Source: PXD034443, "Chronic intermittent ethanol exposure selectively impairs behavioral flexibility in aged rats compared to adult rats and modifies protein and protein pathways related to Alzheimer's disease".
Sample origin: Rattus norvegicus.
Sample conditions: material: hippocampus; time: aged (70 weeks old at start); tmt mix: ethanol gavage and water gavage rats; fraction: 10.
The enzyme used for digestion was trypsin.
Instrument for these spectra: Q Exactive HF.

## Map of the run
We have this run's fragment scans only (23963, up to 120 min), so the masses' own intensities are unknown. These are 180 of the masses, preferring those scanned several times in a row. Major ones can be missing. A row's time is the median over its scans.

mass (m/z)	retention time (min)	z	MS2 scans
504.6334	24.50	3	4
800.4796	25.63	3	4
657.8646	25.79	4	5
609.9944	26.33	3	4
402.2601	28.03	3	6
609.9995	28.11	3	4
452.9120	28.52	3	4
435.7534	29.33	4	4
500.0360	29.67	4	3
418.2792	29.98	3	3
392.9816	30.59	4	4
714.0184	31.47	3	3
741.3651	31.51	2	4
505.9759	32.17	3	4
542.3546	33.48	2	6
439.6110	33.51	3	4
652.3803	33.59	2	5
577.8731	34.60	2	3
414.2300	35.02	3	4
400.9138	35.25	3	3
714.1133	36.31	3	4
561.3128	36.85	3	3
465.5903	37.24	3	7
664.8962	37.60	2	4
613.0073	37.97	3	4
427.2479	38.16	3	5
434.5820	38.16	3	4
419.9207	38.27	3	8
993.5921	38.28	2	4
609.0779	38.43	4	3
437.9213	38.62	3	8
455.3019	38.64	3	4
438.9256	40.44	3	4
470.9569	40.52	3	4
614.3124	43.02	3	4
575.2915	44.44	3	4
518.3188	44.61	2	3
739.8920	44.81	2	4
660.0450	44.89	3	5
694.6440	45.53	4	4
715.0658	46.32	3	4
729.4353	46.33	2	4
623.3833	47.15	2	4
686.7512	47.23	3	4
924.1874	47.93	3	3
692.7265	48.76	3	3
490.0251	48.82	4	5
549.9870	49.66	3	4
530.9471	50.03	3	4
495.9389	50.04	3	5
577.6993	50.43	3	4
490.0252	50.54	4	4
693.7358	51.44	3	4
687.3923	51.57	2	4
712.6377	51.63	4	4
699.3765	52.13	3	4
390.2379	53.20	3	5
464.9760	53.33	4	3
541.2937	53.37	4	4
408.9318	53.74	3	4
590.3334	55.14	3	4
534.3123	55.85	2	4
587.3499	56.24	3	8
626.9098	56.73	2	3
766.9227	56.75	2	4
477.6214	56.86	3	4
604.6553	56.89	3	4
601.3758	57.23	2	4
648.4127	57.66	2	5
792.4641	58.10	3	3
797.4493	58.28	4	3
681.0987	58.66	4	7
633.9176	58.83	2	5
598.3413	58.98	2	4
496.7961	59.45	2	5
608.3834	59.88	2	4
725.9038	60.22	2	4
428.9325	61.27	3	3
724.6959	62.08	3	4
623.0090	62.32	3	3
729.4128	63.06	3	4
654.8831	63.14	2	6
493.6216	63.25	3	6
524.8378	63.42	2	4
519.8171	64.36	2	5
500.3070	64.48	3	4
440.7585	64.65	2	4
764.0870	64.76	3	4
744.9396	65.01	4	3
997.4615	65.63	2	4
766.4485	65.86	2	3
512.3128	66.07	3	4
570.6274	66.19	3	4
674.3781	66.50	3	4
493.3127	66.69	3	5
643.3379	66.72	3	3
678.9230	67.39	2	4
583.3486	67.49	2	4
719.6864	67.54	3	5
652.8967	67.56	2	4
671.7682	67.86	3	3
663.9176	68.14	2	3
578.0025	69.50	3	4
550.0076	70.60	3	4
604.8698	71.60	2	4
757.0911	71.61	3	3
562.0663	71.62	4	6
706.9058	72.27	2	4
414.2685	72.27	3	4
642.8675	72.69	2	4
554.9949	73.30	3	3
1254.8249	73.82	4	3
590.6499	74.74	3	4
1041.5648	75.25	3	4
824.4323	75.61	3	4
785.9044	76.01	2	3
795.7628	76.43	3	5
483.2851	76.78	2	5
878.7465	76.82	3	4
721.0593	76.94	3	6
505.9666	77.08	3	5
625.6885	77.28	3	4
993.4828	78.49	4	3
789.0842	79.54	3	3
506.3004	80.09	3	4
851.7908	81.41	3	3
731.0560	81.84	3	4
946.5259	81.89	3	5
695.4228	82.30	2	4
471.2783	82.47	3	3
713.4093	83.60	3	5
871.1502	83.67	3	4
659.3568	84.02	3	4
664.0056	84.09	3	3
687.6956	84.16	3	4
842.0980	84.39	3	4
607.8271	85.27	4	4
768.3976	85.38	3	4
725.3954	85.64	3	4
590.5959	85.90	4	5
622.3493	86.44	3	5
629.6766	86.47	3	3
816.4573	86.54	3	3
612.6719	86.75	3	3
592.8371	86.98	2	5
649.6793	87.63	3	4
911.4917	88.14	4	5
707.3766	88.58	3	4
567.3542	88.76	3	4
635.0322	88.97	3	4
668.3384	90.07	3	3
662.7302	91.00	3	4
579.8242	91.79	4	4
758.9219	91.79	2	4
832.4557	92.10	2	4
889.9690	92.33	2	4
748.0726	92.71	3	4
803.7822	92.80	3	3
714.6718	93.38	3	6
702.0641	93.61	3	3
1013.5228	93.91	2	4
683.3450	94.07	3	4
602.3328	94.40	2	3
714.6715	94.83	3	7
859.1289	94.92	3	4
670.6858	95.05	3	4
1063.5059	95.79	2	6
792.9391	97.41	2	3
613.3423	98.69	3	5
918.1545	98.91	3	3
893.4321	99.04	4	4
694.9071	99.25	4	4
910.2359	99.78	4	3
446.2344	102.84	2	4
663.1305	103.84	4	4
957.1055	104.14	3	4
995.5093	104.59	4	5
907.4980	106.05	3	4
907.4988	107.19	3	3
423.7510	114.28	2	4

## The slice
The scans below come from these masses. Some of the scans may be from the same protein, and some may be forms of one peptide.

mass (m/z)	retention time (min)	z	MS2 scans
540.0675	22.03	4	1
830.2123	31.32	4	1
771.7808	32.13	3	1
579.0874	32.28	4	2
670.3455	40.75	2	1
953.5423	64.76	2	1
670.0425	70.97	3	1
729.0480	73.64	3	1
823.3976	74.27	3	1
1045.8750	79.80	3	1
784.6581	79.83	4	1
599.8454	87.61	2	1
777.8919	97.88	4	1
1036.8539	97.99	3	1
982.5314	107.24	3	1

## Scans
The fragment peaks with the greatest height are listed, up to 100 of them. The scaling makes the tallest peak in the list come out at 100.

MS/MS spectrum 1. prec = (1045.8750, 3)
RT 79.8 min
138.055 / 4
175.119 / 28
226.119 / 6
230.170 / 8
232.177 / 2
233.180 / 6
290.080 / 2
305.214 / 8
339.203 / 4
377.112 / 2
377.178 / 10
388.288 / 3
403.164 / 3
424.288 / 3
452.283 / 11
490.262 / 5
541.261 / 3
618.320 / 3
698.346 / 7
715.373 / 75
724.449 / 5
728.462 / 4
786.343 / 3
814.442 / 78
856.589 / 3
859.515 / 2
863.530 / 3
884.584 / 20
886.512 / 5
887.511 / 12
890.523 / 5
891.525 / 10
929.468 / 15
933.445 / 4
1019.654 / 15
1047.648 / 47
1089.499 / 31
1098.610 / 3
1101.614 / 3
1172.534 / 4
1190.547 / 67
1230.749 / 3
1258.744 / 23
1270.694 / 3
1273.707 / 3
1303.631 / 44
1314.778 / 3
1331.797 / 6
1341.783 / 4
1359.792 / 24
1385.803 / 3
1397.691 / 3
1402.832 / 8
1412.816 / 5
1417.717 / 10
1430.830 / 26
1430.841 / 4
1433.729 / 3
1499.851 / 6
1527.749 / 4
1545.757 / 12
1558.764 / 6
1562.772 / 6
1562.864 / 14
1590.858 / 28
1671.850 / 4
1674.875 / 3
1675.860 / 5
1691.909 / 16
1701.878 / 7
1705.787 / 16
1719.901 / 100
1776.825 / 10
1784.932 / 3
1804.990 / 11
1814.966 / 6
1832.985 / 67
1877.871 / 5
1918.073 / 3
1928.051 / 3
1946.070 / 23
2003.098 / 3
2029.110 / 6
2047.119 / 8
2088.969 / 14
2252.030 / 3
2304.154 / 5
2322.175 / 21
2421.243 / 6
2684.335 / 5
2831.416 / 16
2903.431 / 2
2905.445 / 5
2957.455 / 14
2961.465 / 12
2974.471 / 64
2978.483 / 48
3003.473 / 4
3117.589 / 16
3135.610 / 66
Fragment matches: 175.119 y1 +R, 377.178 y3 +SD, 490.262 y4 +I, 618.320 y5 +Q, 715.373 y6 +P, 814.442 y7 +V, 929.468 y8 +D, 1089.499 y9 +C[Carbamidomethyl], 1190.547 y10 +T, 1303.631 y11 +L, 1545.757 y13 +EL, 1705.787 y14 +C[Carbamidomethyl], 1776.825 y15 +A, 1877.871 y16 +T, 2088.969 y18 +PN, 2252.030 y19 +Y, 2684.335 y20 +K[TMTpro], 452.283 b1 +[TMTpro]-F, 884.584 b2 +K[TMTpro], 1047.648 b3 +Y, 1258.744 b5 +PN, 1359.792 b6 +T, 1430.830 b7 +A, 1590.858 b8 +C[Carbamidomethyl], 1719.901 b9 +E, 1832.985 b10 +L, 1946.070 b11 +L, 2047.119 b12 +T, 2322.175 b14 +C[Carbamidomethyl]D, 2421.243 b15 +V, 698.346 y6-17, 1172.534 y10-18, 1527.749 y13-18, 1341.783 b6-18, 1412.816 b7-18, 1701.878 b9-18, 1814.966 b10-18, 1928.051 b11-18, 2029.110 b12-18, 2304.154 b14-18, 424.288 a1, 856.589 a2, 1019.654 a3, 1230.749 a5, 1331.797 a6, 1402.832 a7, 1562.864 a8, 1691.909 a9, 1804.990 a10, 1918.073 a11, 3135.610 precursor, 226.119 internal PQ, 290.080 internal C[Carbamidomethyl]E, 339.203 internal PQI, 377.112 internal TC[Carbamidomethyl]D, 403.164 internal C[Carbamidomethyl]EL, 541.261 internal PQISD, 305.214 whole tag
Candidate peptides: {"[TMTpro]-FK[TMTpro]YPNTAC[Carbamidomethyl]ELLTC[Carbamidomethyl]DVPQISDR": "confident"}
From: Protein phosphatase 6, regulatory subunit 2 (Ppp6r2, A0A0G2JV49)

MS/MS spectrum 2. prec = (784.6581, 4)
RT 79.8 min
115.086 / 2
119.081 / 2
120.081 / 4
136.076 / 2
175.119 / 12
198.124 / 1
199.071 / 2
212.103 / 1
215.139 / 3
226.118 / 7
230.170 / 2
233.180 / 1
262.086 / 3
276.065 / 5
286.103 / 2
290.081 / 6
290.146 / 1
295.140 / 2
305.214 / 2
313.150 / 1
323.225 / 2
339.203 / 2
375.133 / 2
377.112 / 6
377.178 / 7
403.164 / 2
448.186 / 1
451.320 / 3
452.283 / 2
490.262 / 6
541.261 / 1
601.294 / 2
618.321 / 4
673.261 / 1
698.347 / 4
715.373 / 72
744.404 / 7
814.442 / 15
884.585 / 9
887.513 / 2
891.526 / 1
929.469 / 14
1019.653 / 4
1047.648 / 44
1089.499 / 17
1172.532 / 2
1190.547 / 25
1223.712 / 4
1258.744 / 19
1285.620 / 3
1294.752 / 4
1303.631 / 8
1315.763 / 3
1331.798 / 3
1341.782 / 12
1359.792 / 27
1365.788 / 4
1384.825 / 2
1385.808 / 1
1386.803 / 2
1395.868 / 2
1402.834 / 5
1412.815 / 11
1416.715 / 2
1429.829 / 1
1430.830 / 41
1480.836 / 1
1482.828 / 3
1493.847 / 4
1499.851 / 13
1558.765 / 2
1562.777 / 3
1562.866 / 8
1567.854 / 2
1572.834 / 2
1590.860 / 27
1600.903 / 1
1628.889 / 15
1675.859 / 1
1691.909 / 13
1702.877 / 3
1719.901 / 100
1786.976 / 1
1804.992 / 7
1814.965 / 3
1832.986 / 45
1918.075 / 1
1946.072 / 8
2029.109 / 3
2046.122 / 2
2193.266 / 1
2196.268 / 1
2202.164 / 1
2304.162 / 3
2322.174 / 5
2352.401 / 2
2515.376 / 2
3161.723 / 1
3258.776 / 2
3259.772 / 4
The same neutral mass as scan 1, at another charge and at about the same time. The peaks in common include scan 1's y4, y5, y6, y7, y8, y9, y10 and y11.
Fragment matches: 175.119 y1 +R, 290.146 y2 +D, 377.178 y3 +S, 490.262 y4 +I, 618.321 y5 +Q, 715.373 y6 +P, 814.442 y7 +V, 929.469 y8 +D, 1089.499 y9 +C[Carbamidomethyl], 1190.547 y10 +T, 1303.631 y11 +L, 1416.715 y12 +L, 452.283 b1 +[TMTpro]-F, 884.585 b2 +K[TMTpro], 1047.648 b3 +Y, 1258.744 b5 +PN, 1359.792 b6 +T, 1430.830 b7 +A, 1590.860 b8 +C[Carbamidomethyl], 1719.901 b9 +E, 1832.986 b10 +L, 1946.072 b11 +L, 2322.174 b14 +TC[Carbamidomethyl]D, 601.294 y5-17, 698.347 y6-17, 1172.532 y10-18, 1285.620 y11-18, 1341.782 b6-18, 1412.815 b7-18, 1702.877 b9-17, 1814.965 b10-18, 2029.109 b12-18, 2304.162 b14-18, 1019.653 a3, 1331.798 a6, 1402.834 a7, 1562.866 a8, 1691.909 a9, 1804.992 a10, 1918.075 a11, 198.124 internal PQ-28, 212.103 internal PN, 215.139 internal LT, 226.118 internal PQ, 262.086 internal TC[Carbamidomethyl], 276.065 internal C[Carbamidomethyl]D, 290.081 internal C[Carbamidomethyl]E, 295.140 internal PNT-18, 313.150 internal PNT, 339.203 internal PQI, 375.133 internal C[Carbamidomethyl]DV, 377.112 internal TC[Carbamidomethyl]D, 403.164 internal C[Carbamidomethyl]EL, 541.261 internal PQISD, 673.261 internal PNTAC[Carbamidomethyl]E, 120.081 imm(F), 136.076 imm(Y), 305.214 whole tag
Candidate peptides: {"[TMTpro]-FK[TMTpro]YPNTAC[Carbamidomethyl]ELLTC[Carbamidomethyl]DVPQISDR": "confident"}
From: Protein phosphatase 6, regulatory subunit 2 (Ppp6r2, A0A0G2JV49)

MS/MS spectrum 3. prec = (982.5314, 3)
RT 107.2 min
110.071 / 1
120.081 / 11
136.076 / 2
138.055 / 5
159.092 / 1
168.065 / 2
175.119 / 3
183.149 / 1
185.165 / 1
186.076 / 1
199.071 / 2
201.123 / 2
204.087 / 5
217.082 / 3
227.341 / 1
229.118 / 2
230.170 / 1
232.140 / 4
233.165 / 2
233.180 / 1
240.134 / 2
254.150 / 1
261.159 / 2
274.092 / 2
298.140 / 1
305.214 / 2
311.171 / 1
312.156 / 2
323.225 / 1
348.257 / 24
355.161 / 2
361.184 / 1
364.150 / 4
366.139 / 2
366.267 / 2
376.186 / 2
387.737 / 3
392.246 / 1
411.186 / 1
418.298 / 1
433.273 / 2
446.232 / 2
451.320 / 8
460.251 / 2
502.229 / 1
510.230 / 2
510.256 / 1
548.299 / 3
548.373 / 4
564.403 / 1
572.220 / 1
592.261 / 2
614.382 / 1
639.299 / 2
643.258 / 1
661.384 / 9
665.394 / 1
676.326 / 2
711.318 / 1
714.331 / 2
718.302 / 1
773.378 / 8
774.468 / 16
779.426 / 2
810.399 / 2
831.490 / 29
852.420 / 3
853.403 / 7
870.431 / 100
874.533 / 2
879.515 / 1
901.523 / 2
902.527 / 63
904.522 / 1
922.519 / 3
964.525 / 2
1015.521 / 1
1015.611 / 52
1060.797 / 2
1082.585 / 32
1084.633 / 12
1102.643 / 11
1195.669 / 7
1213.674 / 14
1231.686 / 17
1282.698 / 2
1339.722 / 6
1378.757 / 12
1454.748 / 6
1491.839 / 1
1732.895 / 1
Fragment matches: 175.119 y1 +R, 232.140 y2 +G, 361.184 y3 +E, 460.251 y4 +V, 676.326 y6 +SE, 773.378 y7 +P, 870.431 y8 +P, 1082.585 y10 +VI, 1195.669 y11 +I, 1282.698 y12 +S, 1339.722 y13 +G, 1454.748 y14 +D, 433.273 b1 +[TMTpro]-Q, 548.299 b2 +D, 661.384 b3 +L, 774.468 b4 +L, 831.490 b5 +G, 902.527 b6 +A, 1015.611 b7 +I, 1102.643 b8 +S, 1231.686 b9 +E, 1378.757 b10 +F, 1491.839 b11 +L, 852.420 y8-18, 853.403 y8-17, 1084.633 b8-18, 1213.674 b9-18, 1732.895 b14-18, 874.533 a6, 199.071 internal SE-18, 201.123 internal IS, 217.082 internal SE, 229.118 internal DL, 233.165 internal FL-28, 261.159 internal FL, 364.150 internal SEF, 376.186 internal FLD, 411.186 internal PPSE, 510.256 internal PPSEV, 639.299 internal PPSEVE, 120.081 imm(F), 305.214 whole tag
Candidate peptides: {"[TMTpro]-QDLLGAISEFLDGSIVIPPSEVEGR": "confident"}
From: Anion exchange protein 3 (Slc4a3, P23348)

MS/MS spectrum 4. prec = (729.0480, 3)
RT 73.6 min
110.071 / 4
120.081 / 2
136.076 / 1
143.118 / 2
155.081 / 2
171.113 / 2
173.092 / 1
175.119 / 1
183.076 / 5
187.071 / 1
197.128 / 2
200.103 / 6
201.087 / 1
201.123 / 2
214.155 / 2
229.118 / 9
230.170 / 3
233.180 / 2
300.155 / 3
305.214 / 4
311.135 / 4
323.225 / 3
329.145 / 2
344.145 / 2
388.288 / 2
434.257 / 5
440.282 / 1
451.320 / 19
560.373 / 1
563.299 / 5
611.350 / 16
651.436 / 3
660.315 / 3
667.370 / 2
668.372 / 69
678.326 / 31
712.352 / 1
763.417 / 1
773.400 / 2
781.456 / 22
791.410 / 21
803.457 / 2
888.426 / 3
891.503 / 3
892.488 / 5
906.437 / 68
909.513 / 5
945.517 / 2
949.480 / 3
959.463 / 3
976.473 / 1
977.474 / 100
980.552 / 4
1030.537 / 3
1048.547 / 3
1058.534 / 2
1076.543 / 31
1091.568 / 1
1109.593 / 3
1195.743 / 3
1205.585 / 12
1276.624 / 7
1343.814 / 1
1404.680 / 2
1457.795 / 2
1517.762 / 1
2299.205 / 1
Fragment matches: 451.320 y1 +K[TMTpro], 611.350 y2 +C[Carbamidomethyl], 668.372 y3 +G, 781.456 y4 +I, 909.513 y5 +Q, 980.552 y6 +A, 1109.593 y7 +E, 434.257 b1 +[TMTpro]-E, 563.299 b2 +E, 678.326 b3 +D, 791.410 b4 +L, 906.437 b5 +D, 977.474 b6 +A, 1076.543 b7 +V, 1205.585 b8 +E, 1276.624 b9 +A, 1404.680 b10 +Q, 1517.762 b11 +I, 892.488 y5-17, 660.315 b3-18, 773.400 b4-18, 888.426 b5-18, 959.463 b6-18, 1058.534 b7-18, 763.417 a4, 949.480 a6, 1048.547 a7, 143.118 internal AV-28, 171.113 internal AV, 173.092 internal EA-28, 183.076 internal EA-18, 187.071 internal DA, 200.103 internal AQ, 201.087 internal EA, 201.123 internal DL-28, 229.118 internal DL, 300.155 internal LDA, 311.135 internal EAQ-18, 329.145 internal EAQ, 344.145 internal DLD, 305.214 whole tag
Candidate peptides: {"[TMTpro]-EEDLDAVEAQIGC[Carbamidomethyl]K[TMTpro]": "confident"}
From: F-box only protein 3 (Fbxo3, D4ABP9)

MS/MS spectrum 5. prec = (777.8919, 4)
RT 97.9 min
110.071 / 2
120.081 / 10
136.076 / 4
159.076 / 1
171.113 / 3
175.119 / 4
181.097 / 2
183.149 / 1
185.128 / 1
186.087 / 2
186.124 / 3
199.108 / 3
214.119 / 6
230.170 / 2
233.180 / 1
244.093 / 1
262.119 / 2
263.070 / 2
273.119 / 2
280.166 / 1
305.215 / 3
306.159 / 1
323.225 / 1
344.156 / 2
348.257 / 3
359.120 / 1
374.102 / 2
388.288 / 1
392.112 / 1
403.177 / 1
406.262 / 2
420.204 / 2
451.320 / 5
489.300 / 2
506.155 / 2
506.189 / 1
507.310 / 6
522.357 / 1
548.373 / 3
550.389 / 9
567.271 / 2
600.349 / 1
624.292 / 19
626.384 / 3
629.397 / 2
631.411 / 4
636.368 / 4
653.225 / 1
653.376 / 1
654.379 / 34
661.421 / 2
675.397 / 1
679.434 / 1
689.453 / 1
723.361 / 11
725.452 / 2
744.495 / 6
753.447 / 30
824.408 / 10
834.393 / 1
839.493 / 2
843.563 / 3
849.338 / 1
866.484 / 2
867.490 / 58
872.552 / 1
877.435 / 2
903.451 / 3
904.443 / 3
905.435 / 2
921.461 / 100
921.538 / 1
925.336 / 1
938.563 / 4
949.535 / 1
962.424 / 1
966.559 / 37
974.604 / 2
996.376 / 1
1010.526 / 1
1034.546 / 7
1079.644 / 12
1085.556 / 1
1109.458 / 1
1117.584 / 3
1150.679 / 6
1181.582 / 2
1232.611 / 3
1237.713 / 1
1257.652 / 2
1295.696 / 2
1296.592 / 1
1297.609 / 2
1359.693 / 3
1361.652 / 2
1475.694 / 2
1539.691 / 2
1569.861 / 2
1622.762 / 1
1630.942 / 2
Fragment matches: 175.119 y1 +R, 306.159 y2 +M, 420.204 y3 +N, 567.271 y4 +F, 624.292 y5 +G, 723.361 y6 +V, 824.408 y7 +T, 921.461 y8 +P, 1034.546 y9 +I, 1181.582 y10 +M[Oxidation], 1539.691 y13 +NED, 406.262 b1 +[TMTpro]-T, 507.310 b2 +T, 654.379 b3 +F, 753.447 b4 +V, 867.490 b5 +N, 966.559 b6 +V, 1079.644 b7 +I, 1150.679 b8 +A, 1237.713 b9 +S, 1569.861 b12 +GQF, 403.177 y3-17, 903.451 y8-18, 904.443 y8-17, 1117.584 y10-64, 1232.611 y11-64, 1361.652 y12-64, 1475.694 y13-64, 1622.762 y14-64, 489.300 b2-18, 636.368 b3-18, 949.535 b6-17, 626.384 a3, 725.452 a4, 839.493 a5, 938.563 a6, 159.076 internal AS, 171.113 internal PT-28, 181.097 internal PT-18, 185.128 internal IA, 186.087 internal GQ, 186.124 internal VN-28, 199.108 internal PT, 214.119 internal VN, 244.093 internal NE, 262.119 internal FN, 263.070 internal DM[Oxidation], 273.119 internal SGQ, 344.156 internal ASGQ, 359.120 internal NED, 374.102 internal EDM[Oxidation]-18, 392.112 internal EDM[Oxidation], 506.155 internal NEDM[Oxidation], 506.189 internal FNED, 120.081 imm(F), 305.215 whole tag
Candidate peptides: {"[TMTpro]-TTFVNVIASGQFNEDM[Oxidation]IPTVGFNMR": "confident"}
From: Similar to ADP-ribosylation factor-like 10B (Predicted) (Arl8a, A6ICE2)

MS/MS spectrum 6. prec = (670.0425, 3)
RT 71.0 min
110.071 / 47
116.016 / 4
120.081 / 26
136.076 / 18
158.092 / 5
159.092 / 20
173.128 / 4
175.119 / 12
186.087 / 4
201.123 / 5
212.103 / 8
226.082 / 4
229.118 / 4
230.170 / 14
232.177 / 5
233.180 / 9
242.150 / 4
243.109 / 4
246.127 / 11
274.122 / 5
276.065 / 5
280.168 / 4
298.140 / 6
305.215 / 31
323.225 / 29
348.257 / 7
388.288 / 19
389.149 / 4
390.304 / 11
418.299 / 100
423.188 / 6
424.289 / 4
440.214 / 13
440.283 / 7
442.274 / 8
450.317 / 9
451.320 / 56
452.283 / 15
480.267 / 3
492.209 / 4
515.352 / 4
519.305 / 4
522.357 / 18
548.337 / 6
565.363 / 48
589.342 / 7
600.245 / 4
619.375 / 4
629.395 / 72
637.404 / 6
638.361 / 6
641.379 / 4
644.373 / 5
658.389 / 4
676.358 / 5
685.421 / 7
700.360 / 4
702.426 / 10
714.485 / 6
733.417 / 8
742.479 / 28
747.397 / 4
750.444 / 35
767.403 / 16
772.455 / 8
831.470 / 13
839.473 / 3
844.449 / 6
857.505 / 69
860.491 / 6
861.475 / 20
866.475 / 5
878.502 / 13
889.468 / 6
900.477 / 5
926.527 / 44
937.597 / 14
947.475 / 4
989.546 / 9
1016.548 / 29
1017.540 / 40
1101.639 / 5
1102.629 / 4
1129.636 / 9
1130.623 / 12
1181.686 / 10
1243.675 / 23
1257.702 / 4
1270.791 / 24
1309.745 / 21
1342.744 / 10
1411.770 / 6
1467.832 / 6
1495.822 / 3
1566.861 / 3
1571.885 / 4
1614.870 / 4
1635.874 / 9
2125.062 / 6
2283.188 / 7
Fragment matches: 451.320 y1 +K[TMTpro], 565.363 y2 +N, 750.444 y4 +NA, 878.502 y5 +Q, 747.397 y10(2+), 418.299 b1 +[TMTpro]-L, 515.352 b2 +P, 629.395 b3 +N, 742.479 b4 +L, 857.505 b5 +D, 1017.540 b6 +C[Carbamidomethyl], 1130.623 b7 +I, 548.337 y2-17, 619.375 y3-17, 733.417 y4-17, 861.475 y5-17, 390.304 a1, 714.485 a4, 989.546 a6, 1102.629 a7, 389.149 internal LDC[Carbamidomethyl], 440.214 internal PNLD, 600.245 internal PNLDC[Carbamidomethyl], 305.215 whole tag
Candidate peptides: {"[TMTpro]-LPNLDC[Carbamidomethyl]IQNANK[TMTpro]": "confident"}
From: E3 ubiquitin-protein ligase UBR5 (Ubr5, Q62671)

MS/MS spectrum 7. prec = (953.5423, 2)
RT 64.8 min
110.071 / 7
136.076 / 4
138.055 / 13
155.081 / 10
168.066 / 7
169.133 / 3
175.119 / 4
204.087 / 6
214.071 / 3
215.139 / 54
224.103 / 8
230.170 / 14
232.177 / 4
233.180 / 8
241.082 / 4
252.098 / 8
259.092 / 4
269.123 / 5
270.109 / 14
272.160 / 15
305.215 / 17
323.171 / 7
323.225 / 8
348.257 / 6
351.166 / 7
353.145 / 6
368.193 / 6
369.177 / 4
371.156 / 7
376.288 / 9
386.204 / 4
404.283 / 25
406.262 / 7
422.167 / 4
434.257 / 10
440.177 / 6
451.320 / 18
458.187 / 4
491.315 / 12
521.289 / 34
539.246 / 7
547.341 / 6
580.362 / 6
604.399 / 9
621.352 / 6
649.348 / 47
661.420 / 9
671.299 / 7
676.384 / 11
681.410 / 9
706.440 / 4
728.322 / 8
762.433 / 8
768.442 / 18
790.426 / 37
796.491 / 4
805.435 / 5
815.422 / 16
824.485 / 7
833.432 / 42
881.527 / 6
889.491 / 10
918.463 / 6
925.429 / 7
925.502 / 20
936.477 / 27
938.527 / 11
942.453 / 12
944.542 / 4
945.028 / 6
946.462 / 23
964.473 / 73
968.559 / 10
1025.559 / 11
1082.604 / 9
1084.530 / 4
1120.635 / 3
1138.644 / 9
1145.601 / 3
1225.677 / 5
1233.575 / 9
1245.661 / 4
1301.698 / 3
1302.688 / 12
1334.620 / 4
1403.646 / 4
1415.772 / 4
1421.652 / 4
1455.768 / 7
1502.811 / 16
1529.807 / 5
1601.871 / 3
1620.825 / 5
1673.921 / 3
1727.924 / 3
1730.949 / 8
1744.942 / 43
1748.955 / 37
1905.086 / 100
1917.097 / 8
Fragment matches: 451.320 y1 +K[TMTpro], 580.362 y2 +E, 681.410 y3 +T, 768.442 y4 +S, 881.527 y5 +L, 968.559 y6 +S, 1082.604 y7 +N, 1245.661 y8 +Y, 1302.688 y9 +G, 1415.772 y10 +L, 1502.811 y11 +S, 404.283 b1 +[TMTpro]-V, 491.315 b2 +S, 604.399 b3 +L, 661.420 b4 +G, 824.485 b5 +Y, 938.527 b6 +N, 1025.559 b7 +S, 1138.644 b8 +L, 1225.677 b9 +S, 1455.768 b11 +TE, 1120.635 b8-18, 376.288 a1, 796.491 a5, 944.542 precursor-18(2+), 945.028 precursor-17(2+), 422.167 internal GYNS, 136.076 imm(Y), 305.215 whole tag
Candidate peptides: {"[TMTpro]-VSLGYNSLSTEK[TMTpro]": "confident"}
From: TLC domain containing 4 (Tlcd4, D4AAE5)

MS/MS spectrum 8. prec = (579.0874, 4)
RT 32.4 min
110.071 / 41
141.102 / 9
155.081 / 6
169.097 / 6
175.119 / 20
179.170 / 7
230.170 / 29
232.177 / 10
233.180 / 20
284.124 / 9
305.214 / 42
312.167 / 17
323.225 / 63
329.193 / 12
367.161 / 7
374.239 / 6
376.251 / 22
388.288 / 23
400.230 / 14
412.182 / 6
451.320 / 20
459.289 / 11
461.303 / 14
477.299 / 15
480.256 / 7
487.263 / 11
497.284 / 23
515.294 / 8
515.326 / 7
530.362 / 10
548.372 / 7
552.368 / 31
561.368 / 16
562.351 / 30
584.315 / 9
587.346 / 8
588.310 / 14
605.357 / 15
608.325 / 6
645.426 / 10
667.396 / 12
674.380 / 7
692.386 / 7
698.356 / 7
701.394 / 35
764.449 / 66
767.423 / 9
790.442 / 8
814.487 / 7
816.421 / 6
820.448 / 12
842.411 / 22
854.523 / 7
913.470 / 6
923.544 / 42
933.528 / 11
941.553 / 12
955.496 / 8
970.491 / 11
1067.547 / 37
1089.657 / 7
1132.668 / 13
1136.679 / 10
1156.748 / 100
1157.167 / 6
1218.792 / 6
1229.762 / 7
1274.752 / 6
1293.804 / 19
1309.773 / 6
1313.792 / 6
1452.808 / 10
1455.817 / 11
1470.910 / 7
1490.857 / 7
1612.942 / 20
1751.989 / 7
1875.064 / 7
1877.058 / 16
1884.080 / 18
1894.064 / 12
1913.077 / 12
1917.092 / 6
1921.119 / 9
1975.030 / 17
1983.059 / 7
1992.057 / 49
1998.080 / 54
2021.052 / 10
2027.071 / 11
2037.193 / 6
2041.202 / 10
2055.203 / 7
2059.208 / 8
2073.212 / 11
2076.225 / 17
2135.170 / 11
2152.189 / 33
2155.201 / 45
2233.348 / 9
Fragment matches: 175.119 y1 +R, 329.193 y3 +PG, 400.230 y4 +A, 487.263 y5 +S, 588.310 y6 +T, 701.394 y7 +L, 816.421 y8 +D, 913.470 y9 +P, 970.491 y10 +G, 1067.547 y11 +P, 814.487 b5, 1612.942 b10, 312.167 y3-17, 515.326 b2-17, 1229.762 b6-17, 1157.167 precursor(2+), 305.214 whole tag
Candidate peptides: {"[TMTpro]-RAPGQK[TMTpro]PGPDLTSAPGR": "fairly confident"}
From: Rabphilin-3A (Rph3a, P47709)

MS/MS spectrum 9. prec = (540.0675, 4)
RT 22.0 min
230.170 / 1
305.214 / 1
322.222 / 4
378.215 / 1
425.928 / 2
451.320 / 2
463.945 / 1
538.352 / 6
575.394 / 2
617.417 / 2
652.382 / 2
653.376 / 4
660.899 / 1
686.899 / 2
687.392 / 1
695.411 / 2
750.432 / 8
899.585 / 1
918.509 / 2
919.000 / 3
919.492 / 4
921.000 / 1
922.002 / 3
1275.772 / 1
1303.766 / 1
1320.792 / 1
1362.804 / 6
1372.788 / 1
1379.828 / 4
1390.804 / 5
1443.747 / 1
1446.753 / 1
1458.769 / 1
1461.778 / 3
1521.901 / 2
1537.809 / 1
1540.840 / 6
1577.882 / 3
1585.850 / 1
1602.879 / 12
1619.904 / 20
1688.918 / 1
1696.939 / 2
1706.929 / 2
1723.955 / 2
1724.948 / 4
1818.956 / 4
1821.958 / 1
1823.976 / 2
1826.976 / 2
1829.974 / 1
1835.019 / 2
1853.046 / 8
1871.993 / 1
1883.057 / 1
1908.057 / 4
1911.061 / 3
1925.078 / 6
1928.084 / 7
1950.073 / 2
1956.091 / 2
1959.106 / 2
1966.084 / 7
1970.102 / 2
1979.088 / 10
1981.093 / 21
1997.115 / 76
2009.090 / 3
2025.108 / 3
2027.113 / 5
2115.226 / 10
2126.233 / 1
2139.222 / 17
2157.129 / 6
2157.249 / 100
Fragment matches: 451.320 y1 +K[TMTpro], 538.352 y2 +S, 653.376 y3 +D, 750.432 y4 +P, 1540.840 y12, 1696.939 y13 +R, 617.417 b2 +[TMTpro]-RR, 1320.792 b9, 660.899 b9(2+), 1619.904 b12 +SPD, 1706.929 b13 +S, 1303.766 b9-17, 652.382 b9-17(2+), 1390.804 b10-17, 695.411 b10-18(2+), 1602.879 b12-17, 1688.918 b13-18, 2157.249 precursor, 305.214 whole tag
Candidate peptides: {"[TMTpro]-RRPARPGPQSPDSK[TMTpro]": "confident"}
From: Neutrophil cytosolic factor 1 (Ncf1, F1M707)

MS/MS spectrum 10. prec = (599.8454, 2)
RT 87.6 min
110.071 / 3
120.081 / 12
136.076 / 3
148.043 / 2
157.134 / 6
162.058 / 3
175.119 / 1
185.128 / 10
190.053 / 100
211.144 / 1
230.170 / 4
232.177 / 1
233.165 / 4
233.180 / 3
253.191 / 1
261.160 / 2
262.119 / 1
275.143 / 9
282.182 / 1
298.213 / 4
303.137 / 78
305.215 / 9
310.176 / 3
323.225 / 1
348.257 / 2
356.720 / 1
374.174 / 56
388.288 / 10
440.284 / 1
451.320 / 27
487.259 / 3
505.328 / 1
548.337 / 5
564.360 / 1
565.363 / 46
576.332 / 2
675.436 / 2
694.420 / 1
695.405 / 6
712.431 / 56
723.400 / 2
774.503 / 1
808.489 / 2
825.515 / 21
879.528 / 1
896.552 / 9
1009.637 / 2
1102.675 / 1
Fragment matches: 451.320 y1 +K[TMTpro], 565.363 y2 +N, 712.431 y3 +F, 825.515 y4 +L, 896.552 y5 +A, 1009.637 y6 +I, 190.053 b1 +[Acetyl]-M[Oxidation], 303.137 b2 +I, 374.174 b3 +A, 487.259 b4 +L, 548.337 y2-17, 694.420 y3-18, 695.405 y3-17, 808.489 y4-17, 879.528 y5-17, 310.176 b3-64, 162.058 a1, 275.143 a2, 157.134 internal IA-28, 185.128 internal IA, 233.165 internal LF-28, 261.160 internal LF, 262.119 internal FN, 298.213 internal IAL, 120.081 imm(F), 305.215 whole tag
Candidate peptides: {"[Acetyl]-M[Oxidation]IALFNK[TMTpro]": "confident"}
From: Similar to ADP-ribosylation factor-like 10B (Predicted) (Arl8a, A6ICE2)

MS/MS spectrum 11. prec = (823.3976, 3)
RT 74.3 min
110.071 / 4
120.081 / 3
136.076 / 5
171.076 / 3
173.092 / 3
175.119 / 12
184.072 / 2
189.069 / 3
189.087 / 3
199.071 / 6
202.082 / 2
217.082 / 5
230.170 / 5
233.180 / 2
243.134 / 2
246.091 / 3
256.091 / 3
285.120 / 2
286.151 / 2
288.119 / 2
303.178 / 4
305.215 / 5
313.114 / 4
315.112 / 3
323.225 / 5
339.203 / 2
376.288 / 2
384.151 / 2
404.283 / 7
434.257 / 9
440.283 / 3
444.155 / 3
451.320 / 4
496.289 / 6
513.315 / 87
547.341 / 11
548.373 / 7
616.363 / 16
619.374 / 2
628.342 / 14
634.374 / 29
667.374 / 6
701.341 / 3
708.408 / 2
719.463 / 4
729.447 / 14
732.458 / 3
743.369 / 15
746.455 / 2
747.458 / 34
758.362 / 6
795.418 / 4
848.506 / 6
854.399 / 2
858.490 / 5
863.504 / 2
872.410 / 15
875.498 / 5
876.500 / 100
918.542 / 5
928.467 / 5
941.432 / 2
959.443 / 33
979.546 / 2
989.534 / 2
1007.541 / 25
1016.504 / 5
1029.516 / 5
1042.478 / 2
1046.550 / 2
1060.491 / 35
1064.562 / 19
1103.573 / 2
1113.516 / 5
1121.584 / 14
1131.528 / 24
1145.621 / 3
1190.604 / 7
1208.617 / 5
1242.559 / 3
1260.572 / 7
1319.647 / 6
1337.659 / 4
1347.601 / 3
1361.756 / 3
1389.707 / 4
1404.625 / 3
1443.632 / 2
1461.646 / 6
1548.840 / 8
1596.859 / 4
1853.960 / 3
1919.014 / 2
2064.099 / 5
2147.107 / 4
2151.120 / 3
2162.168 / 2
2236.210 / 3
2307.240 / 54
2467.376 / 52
Fragment matches: 175.119 y1 +R, 303.178 y2 +Q, 513.315 y4 +PL, 628.342 y5 +D, 743.369 y6 +D, 872.410 y7 +E, 959.443 y8 +S, 1060.491 y9 +T, 1131.528 y10 +A, 1260.572 y11 +E, 1347.601 y12 +S, 1404.625 y13 +G, 1461.646 y14 +G, 434.257 b1 +[TMTpro]-E, 547.341 b2 +L, 634.374 b3 +S, 747.458 b4 +L, 876.500 b5 +E, 1007.541 b6 +M, 1064.562 b7 +G, 1121.584 b8 +G, 1208.617 b9 +S, 1337.659 b10 +E, 286.151 y2-17, 496.289 y4-17, 854.399 y7-18, 941.432 y8-18, 1042.478 y9-18, 1113.516 y10-18, 1242.559 y11-18, 1443.632 y14-18, 616.363 b3-18, 729.447 b4-18, 858.490 b5-18, 989.534 b6-18, 1046.550 b7-18, 1103.573 b8-18, 1190.604 b9-18, 1319.647 b10-18, 719.463 a4, 848.506 a5, 979.546 a6, 171.076 internal TS-18, 173.092 internal AT, 184.072 internal GGS-18, 189.069 internal MG, 189.087 internal TS, 199.071 internal SE-18, 202.082 internal GGS, 217.082 internal SE, 243.134 internal LE, 246.091 internal MGG, 288.119 internal SEA, 339.203 internal PLQ, 305.215 whole tag
Candidate peptides: {"[TMTpro]-ELSLEMGGSEATSEDDPLQR": "confident"}
From: Anion exchange protein 3 (Slc4a3, P23348)

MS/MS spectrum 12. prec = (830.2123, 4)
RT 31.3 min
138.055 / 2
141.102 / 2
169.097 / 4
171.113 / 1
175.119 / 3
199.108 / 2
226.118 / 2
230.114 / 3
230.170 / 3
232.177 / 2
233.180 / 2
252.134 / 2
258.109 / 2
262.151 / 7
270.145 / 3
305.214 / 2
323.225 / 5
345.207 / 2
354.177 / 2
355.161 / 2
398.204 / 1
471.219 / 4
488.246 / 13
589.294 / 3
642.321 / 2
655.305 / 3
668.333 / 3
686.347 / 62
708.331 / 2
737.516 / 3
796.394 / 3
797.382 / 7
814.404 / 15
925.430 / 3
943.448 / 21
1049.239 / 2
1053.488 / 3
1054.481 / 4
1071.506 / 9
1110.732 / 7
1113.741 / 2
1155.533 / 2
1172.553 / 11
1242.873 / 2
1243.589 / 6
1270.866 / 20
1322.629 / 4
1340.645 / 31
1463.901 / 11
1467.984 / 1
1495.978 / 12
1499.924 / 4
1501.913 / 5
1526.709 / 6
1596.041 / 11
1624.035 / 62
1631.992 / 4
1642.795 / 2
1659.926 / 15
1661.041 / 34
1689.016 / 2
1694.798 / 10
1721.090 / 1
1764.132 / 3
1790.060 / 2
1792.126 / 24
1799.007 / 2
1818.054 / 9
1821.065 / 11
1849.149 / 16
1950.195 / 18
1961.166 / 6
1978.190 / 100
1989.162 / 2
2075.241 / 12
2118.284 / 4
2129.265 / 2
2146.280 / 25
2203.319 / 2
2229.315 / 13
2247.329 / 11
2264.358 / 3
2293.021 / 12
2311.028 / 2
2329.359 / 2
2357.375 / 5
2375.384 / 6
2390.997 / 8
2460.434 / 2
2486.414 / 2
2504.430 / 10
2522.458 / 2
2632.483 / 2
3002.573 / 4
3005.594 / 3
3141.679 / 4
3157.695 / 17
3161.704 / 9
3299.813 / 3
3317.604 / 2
Fragment matches: 175.119 y1 +R, 262.151 y2 +S, 488.246 y4 +PE, 589.294 y5 +T, 686.347 y6 +P, 814.404 y7 +Q, 943.448 y8 +E, 1071.506 y9 +Q, 1172.553 y10 +T, 1243.589 y11 +A, 1340.645 y12 +P, 1526.709 y14 +GE, 1694.798 y16 +PA, 737.516 b1 +[TMTpro]-K[TMTpro], 1270.866 b3 +TK[TMTpro], 1495.978 b5 +PQ, 1624.035 b6 +Q, 1721.090 b7 +P, 1792.126 b8 +A, 1849.149 b9 +G, 1978.190 b10 +E, 2075.241 b11 +P, 2146.280 b12 +A, 2247.329 b13 +T, 2375.384 b14 +Q, 2504.430 b15 +E, 2632.483 b16 +Q, 471.219 y4-17, 668.333 y6-18, 796.394 y7-18, 797.382 y7-17, 925.430 y8-18, 1053.488 y9-18, 1054.481 y9-17, 1155.533 y10-17, 1322.629 y12-18, 1961.166 b10-17, 2129.265 b12-17, 2229.315 b13-18, 2357.375 b14-18, 2486.414 b15-18, 1242.873 a3, 1467.984 a5, 1596.041 a6, 1764.132 a8, 1950.195 a10, 2118.284 a12, 141.102 internal PA-28, 169.097 internal PA, 171.113 internal PT-28, 199.108 internal PT, 226.118 internal PQ, 230.114 internal TQ, 252.134 internal PAT-18, 258.109 internal QE, 270.145 internal PAT, 354.177 internal PQQ, 355.161 internal EQP, 398.204 internal PATQ, 655.305 internal PATQEQ, 305.214 whole tag
Candidate peptides: {"[TMTpro]-K[TMTpro]TK[TMTpro]PQQPAGEPATQEQPTPESR": "confident"}
From: Rabphilin-3A (Rph3a, P47709)

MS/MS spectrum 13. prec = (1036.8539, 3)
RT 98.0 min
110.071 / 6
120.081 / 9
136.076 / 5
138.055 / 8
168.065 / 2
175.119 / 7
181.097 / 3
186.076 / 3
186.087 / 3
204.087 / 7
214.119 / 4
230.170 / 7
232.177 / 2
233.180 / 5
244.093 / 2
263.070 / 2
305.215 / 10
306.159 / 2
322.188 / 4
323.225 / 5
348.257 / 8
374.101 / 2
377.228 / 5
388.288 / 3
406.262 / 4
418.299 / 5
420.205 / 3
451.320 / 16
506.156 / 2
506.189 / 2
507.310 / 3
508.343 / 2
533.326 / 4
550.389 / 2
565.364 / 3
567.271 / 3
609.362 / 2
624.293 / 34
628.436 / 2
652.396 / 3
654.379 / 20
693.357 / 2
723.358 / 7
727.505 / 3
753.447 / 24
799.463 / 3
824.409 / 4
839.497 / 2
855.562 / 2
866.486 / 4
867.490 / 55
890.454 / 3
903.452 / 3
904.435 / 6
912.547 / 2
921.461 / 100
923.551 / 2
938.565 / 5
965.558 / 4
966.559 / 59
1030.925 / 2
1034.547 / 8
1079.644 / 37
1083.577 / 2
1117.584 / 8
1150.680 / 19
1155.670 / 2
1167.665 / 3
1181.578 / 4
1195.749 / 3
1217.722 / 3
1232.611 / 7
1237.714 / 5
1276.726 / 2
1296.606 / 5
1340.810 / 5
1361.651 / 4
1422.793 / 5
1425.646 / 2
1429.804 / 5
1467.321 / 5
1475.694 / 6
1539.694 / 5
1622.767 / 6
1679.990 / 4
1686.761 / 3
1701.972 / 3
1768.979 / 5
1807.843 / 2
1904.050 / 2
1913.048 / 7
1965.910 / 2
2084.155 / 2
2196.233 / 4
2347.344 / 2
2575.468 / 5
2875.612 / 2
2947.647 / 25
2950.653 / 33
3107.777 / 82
The same neutral mass as scan 5, at another charge and at about the same time. The peaks in common include scan 5's y4, y5, y6, y7, y8, y9, y10 and y13.
Fragment matches: 175.119 y1 +R, 306.159 y2 +M, 420.205 y3 +N, 567.271 y4 +F, 624.293 y5 +G, 723.358 y6 +V, 824.409 y7 +T, 921.461 y8 +P, 1034.547 y9 +I, 1181.578 y10 +M[Oxidation], 1296.606 y11 +D, 1425.646 y12 +E, 1539.694 y13 +N, 1686.761 y14 +F, 406.262 b1 +[TMTpro]-T, 507.310 b2 +T, 654.379 b3 +F, 753.447 b4 +V, 867.490 b5 +N, 966.559 b6 +V, 1079.644 b7 +I, 1150.680 b8 +A, 1237.714 b9 +S, 1422.793 b11 +GQ, 903.452 y8-18, 904.435 y8-17, 1117.584 y10-64, 1232.611 y11-64, 1361.651 y12-64, 1475.694 y13-64, 1622.767 y14-64, 1807.843 y16-64, 1965.910 y18-64, 1276.726 b10-18, 839.497 a5, 938.565 a6, 186.087 internal GQ, 214.119 internal VN, 244.093 internal NE, 263.070 internal DM[Oxidation], 506.156 internal NEDM[Oxidation], 506.189 internal FNED, 120.081 imm(F), 305.215 whole tag
Candidate peptides: {"[TMTpro]-TTFVNVIASGQFNEDM[Oxidation]IPTVGFNMR": "confident"}
From: Similar to ADP-ribosylation factor-like 10B (Predicted) (Arl8a, A6ICE2)

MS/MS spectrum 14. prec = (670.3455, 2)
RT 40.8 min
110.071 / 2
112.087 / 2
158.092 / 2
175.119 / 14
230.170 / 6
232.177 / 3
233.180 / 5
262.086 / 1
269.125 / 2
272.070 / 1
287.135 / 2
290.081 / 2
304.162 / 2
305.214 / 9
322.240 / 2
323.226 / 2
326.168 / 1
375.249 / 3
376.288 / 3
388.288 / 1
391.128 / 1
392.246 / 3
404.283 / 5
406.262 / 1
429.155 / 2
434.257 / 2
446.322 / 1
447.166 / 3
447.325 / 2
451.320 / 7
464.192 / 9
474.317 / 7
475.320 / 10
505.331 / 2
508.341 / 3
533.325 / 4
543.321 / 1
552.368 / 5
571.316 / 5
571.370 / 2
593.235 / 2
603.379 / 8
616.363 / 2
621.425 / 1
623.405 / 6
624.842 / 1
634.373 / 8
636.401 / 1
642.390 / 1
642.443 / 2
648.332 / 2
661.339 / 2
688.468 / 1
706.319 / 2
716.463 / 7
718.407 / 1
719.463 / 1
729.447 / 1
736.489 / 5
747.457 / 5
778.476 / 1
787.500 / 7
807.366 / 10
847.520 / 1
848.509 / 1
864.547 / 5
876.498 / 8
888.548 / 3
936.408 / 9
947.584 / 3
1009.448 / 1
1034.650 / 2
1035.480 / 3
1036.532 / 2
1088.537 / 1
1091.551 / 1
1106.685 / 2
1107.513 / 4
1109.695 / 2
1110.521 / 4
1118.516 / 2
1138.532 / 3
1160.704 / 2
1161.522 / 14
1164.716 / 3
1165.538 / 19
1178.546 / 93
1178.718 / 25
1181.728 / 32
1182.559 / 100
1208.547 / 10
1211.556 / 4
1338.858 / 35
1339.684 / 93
Fragment matches: 175.119 y1 +R, 304.162 y2 +E, 464.192 y3 +C[Carbamidomethyl], 593.235 y4 +E, 706.319 y5 +L, 807.366 y6 +T, 936.408 y7 +E, 404.283 b1 +[TMTpro]-V, 533.325 b2 +E, 634.373 b3 +T, 747.457 b4 +L, 876.498 b5 +E, 1036.532 b6 +C[Carbamidomethyl], 158.092 y1-17, 287.135 y2-17, 447.166 y3-17, 616.363 b3-18, 729.447 b4-18, 376.288 a1, 505.331 a2, 719.463 a4, 848.509 a5, 661.339 precursor-18(2+), 1339.684 precursor, 112.087 imm(R-17), 305.214 whole tag
Candidate peptides: {"[TMTpro]-VETLEC[Carbamidomethyl]ER": "fairly confident"}
From: Nuclear mitotic apparatus protein 1 (Numa1, F1LW91)

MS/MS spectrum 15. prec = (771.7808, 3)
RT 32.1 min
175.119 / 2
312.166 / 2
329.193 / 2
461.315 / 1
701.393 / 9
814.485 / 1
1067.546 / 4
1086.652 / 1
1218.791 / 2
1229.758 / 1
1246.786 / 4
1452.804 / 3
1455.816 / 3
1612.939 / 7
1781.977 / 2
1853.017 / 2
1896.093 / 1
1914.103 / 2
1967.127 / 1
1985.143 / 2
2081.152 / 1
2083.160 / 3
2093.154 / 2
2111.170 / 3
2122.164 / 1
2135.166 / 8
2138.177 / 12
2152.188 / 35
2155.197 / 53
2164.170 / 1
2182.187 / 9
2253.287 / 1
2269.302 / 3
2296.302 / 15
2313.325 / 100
The same neutral mass as scan 8, at another charge and at about the same time. The peaks in common include that scan's b5, b10, y1, y3, y7 and y11.
Fragment matches: 175.119 y1 +R, 329.193 y3 +PG, 701.393 y7, 1067.546 y11, 1781.977 y15, 1853.017 y16 +A, 461.315 b1 +[TMTpro]-R, 814.485 b5, 1246.786 b6 +K[TMTpro], 1612.939 b10, 1914.103 b13 +LTS, 1985.143 b14 +A, 312.166 y3-17, 1229.758 b6-17, 1896.093 b13-18, 1967.127 b14-18, 1218.791 a6, 2313.325 precursor
Candidate peptides: {"[TMTpro]-RAPGQK[TMTpro]PGPDLTSAPGR": "fairly confident"}
From: Rabphilin-3A (Rph3a, P47709)

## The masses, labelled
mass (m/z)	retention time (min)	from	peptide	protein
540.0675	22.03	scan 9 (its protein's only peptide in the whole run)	[TMTpro]-RRPARPGPQSPDSK[TMTpro]	Ncf1 (rests on one peptide)
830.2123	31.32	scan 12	[TMTpro]-K[TMTpro]TK[TMTpro]PQQPAGEPATQEQPTPESR	Rph3a
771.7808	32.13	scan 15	[TMTpro]-RAPGQK[TMTpro]PGPDLTSAPGR	Rph3a
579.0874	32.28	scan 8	[TMTpro]-RAPGQK[TMTpro]PGPDLTSAPGR	Rph3a
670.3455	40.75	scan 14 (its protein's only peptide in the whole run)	[TMTpro]-VETLEC[Carbamidomethyl]ER	Numa1 (rests on one peptide)
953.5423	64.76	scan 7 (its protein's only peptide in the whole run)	[TMTpro]-VSLGYNSLSTEK[TMTpro]	Tlcd4 (rests on one peptide)
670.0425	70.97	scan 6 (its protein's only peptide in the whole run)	[TMTpro]-LPNLDC[Carbamidomethyl]IQNANK[TMTpro]	Ubr5 (rests on one peptide)
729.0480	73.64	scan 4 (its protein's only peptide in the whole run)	[TMTpro]-EEDLDAVEAQIGC[Carbamidomethyl]K[TMTpro]	Fbxo3 (rests on one peptide)
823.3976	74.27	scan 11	[TMTpro]-ELSLEMGGSEATSEDDPLQR	Slc4a3
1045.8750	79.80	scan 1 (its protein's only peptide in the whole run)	[TMTpro]-FK[TMTpro]YPNTAC[Carbamidomethyl]ELLTC[Carbamidomethyl]DVPQISDR	Ppp6r2 (rests on one peptide)
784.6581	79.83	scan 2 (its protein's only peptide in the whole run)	[TMTpro]-FK[TMTpro]YPNTAC[Carbamidomethyl]ELLTC[Carbamidomethyl]DVPQISDR	Ppp6r2 (rests on one peptide)
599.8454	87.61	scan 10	[Acetyl]-M[Oxidation]IALFNK[TMTpro]	Arl8a
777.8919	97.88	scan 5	[TMTpro]-TTFVNVIASGQFNEDM[Oxidation]IPTVGFNMR	Arl8a
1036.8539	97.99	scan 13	[TMTpro]-TTFVNVIASGQFNEDM[Oxidation]IPTVGFNMR	Arl8a
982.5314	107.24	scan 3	[TMTpro]-QDLLGAISEFLDGSIVIPPSEVEGR	Slc4a3

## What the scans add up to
- Scans 3 and 11: 2 peptides of Anion exchange protein 3 (Slc4a3, P23348). These scans cover residues 594-618 and 657-676 of its 1227 residues.
- Scans 5, 10 and 13: 2 peptides of Similar to ADP-ribosylation factor-like 10B (Predicted) (Arl8a, A6ICE2). These scans cover residues 1-7 and 34-58 of its 186 residues.
- Scans 8, 12 and 15: 2 peptides of Rabphilin-3A (Rph3a, P47709). These scans cover residues 171-192 and 207-223 of its 684 residues.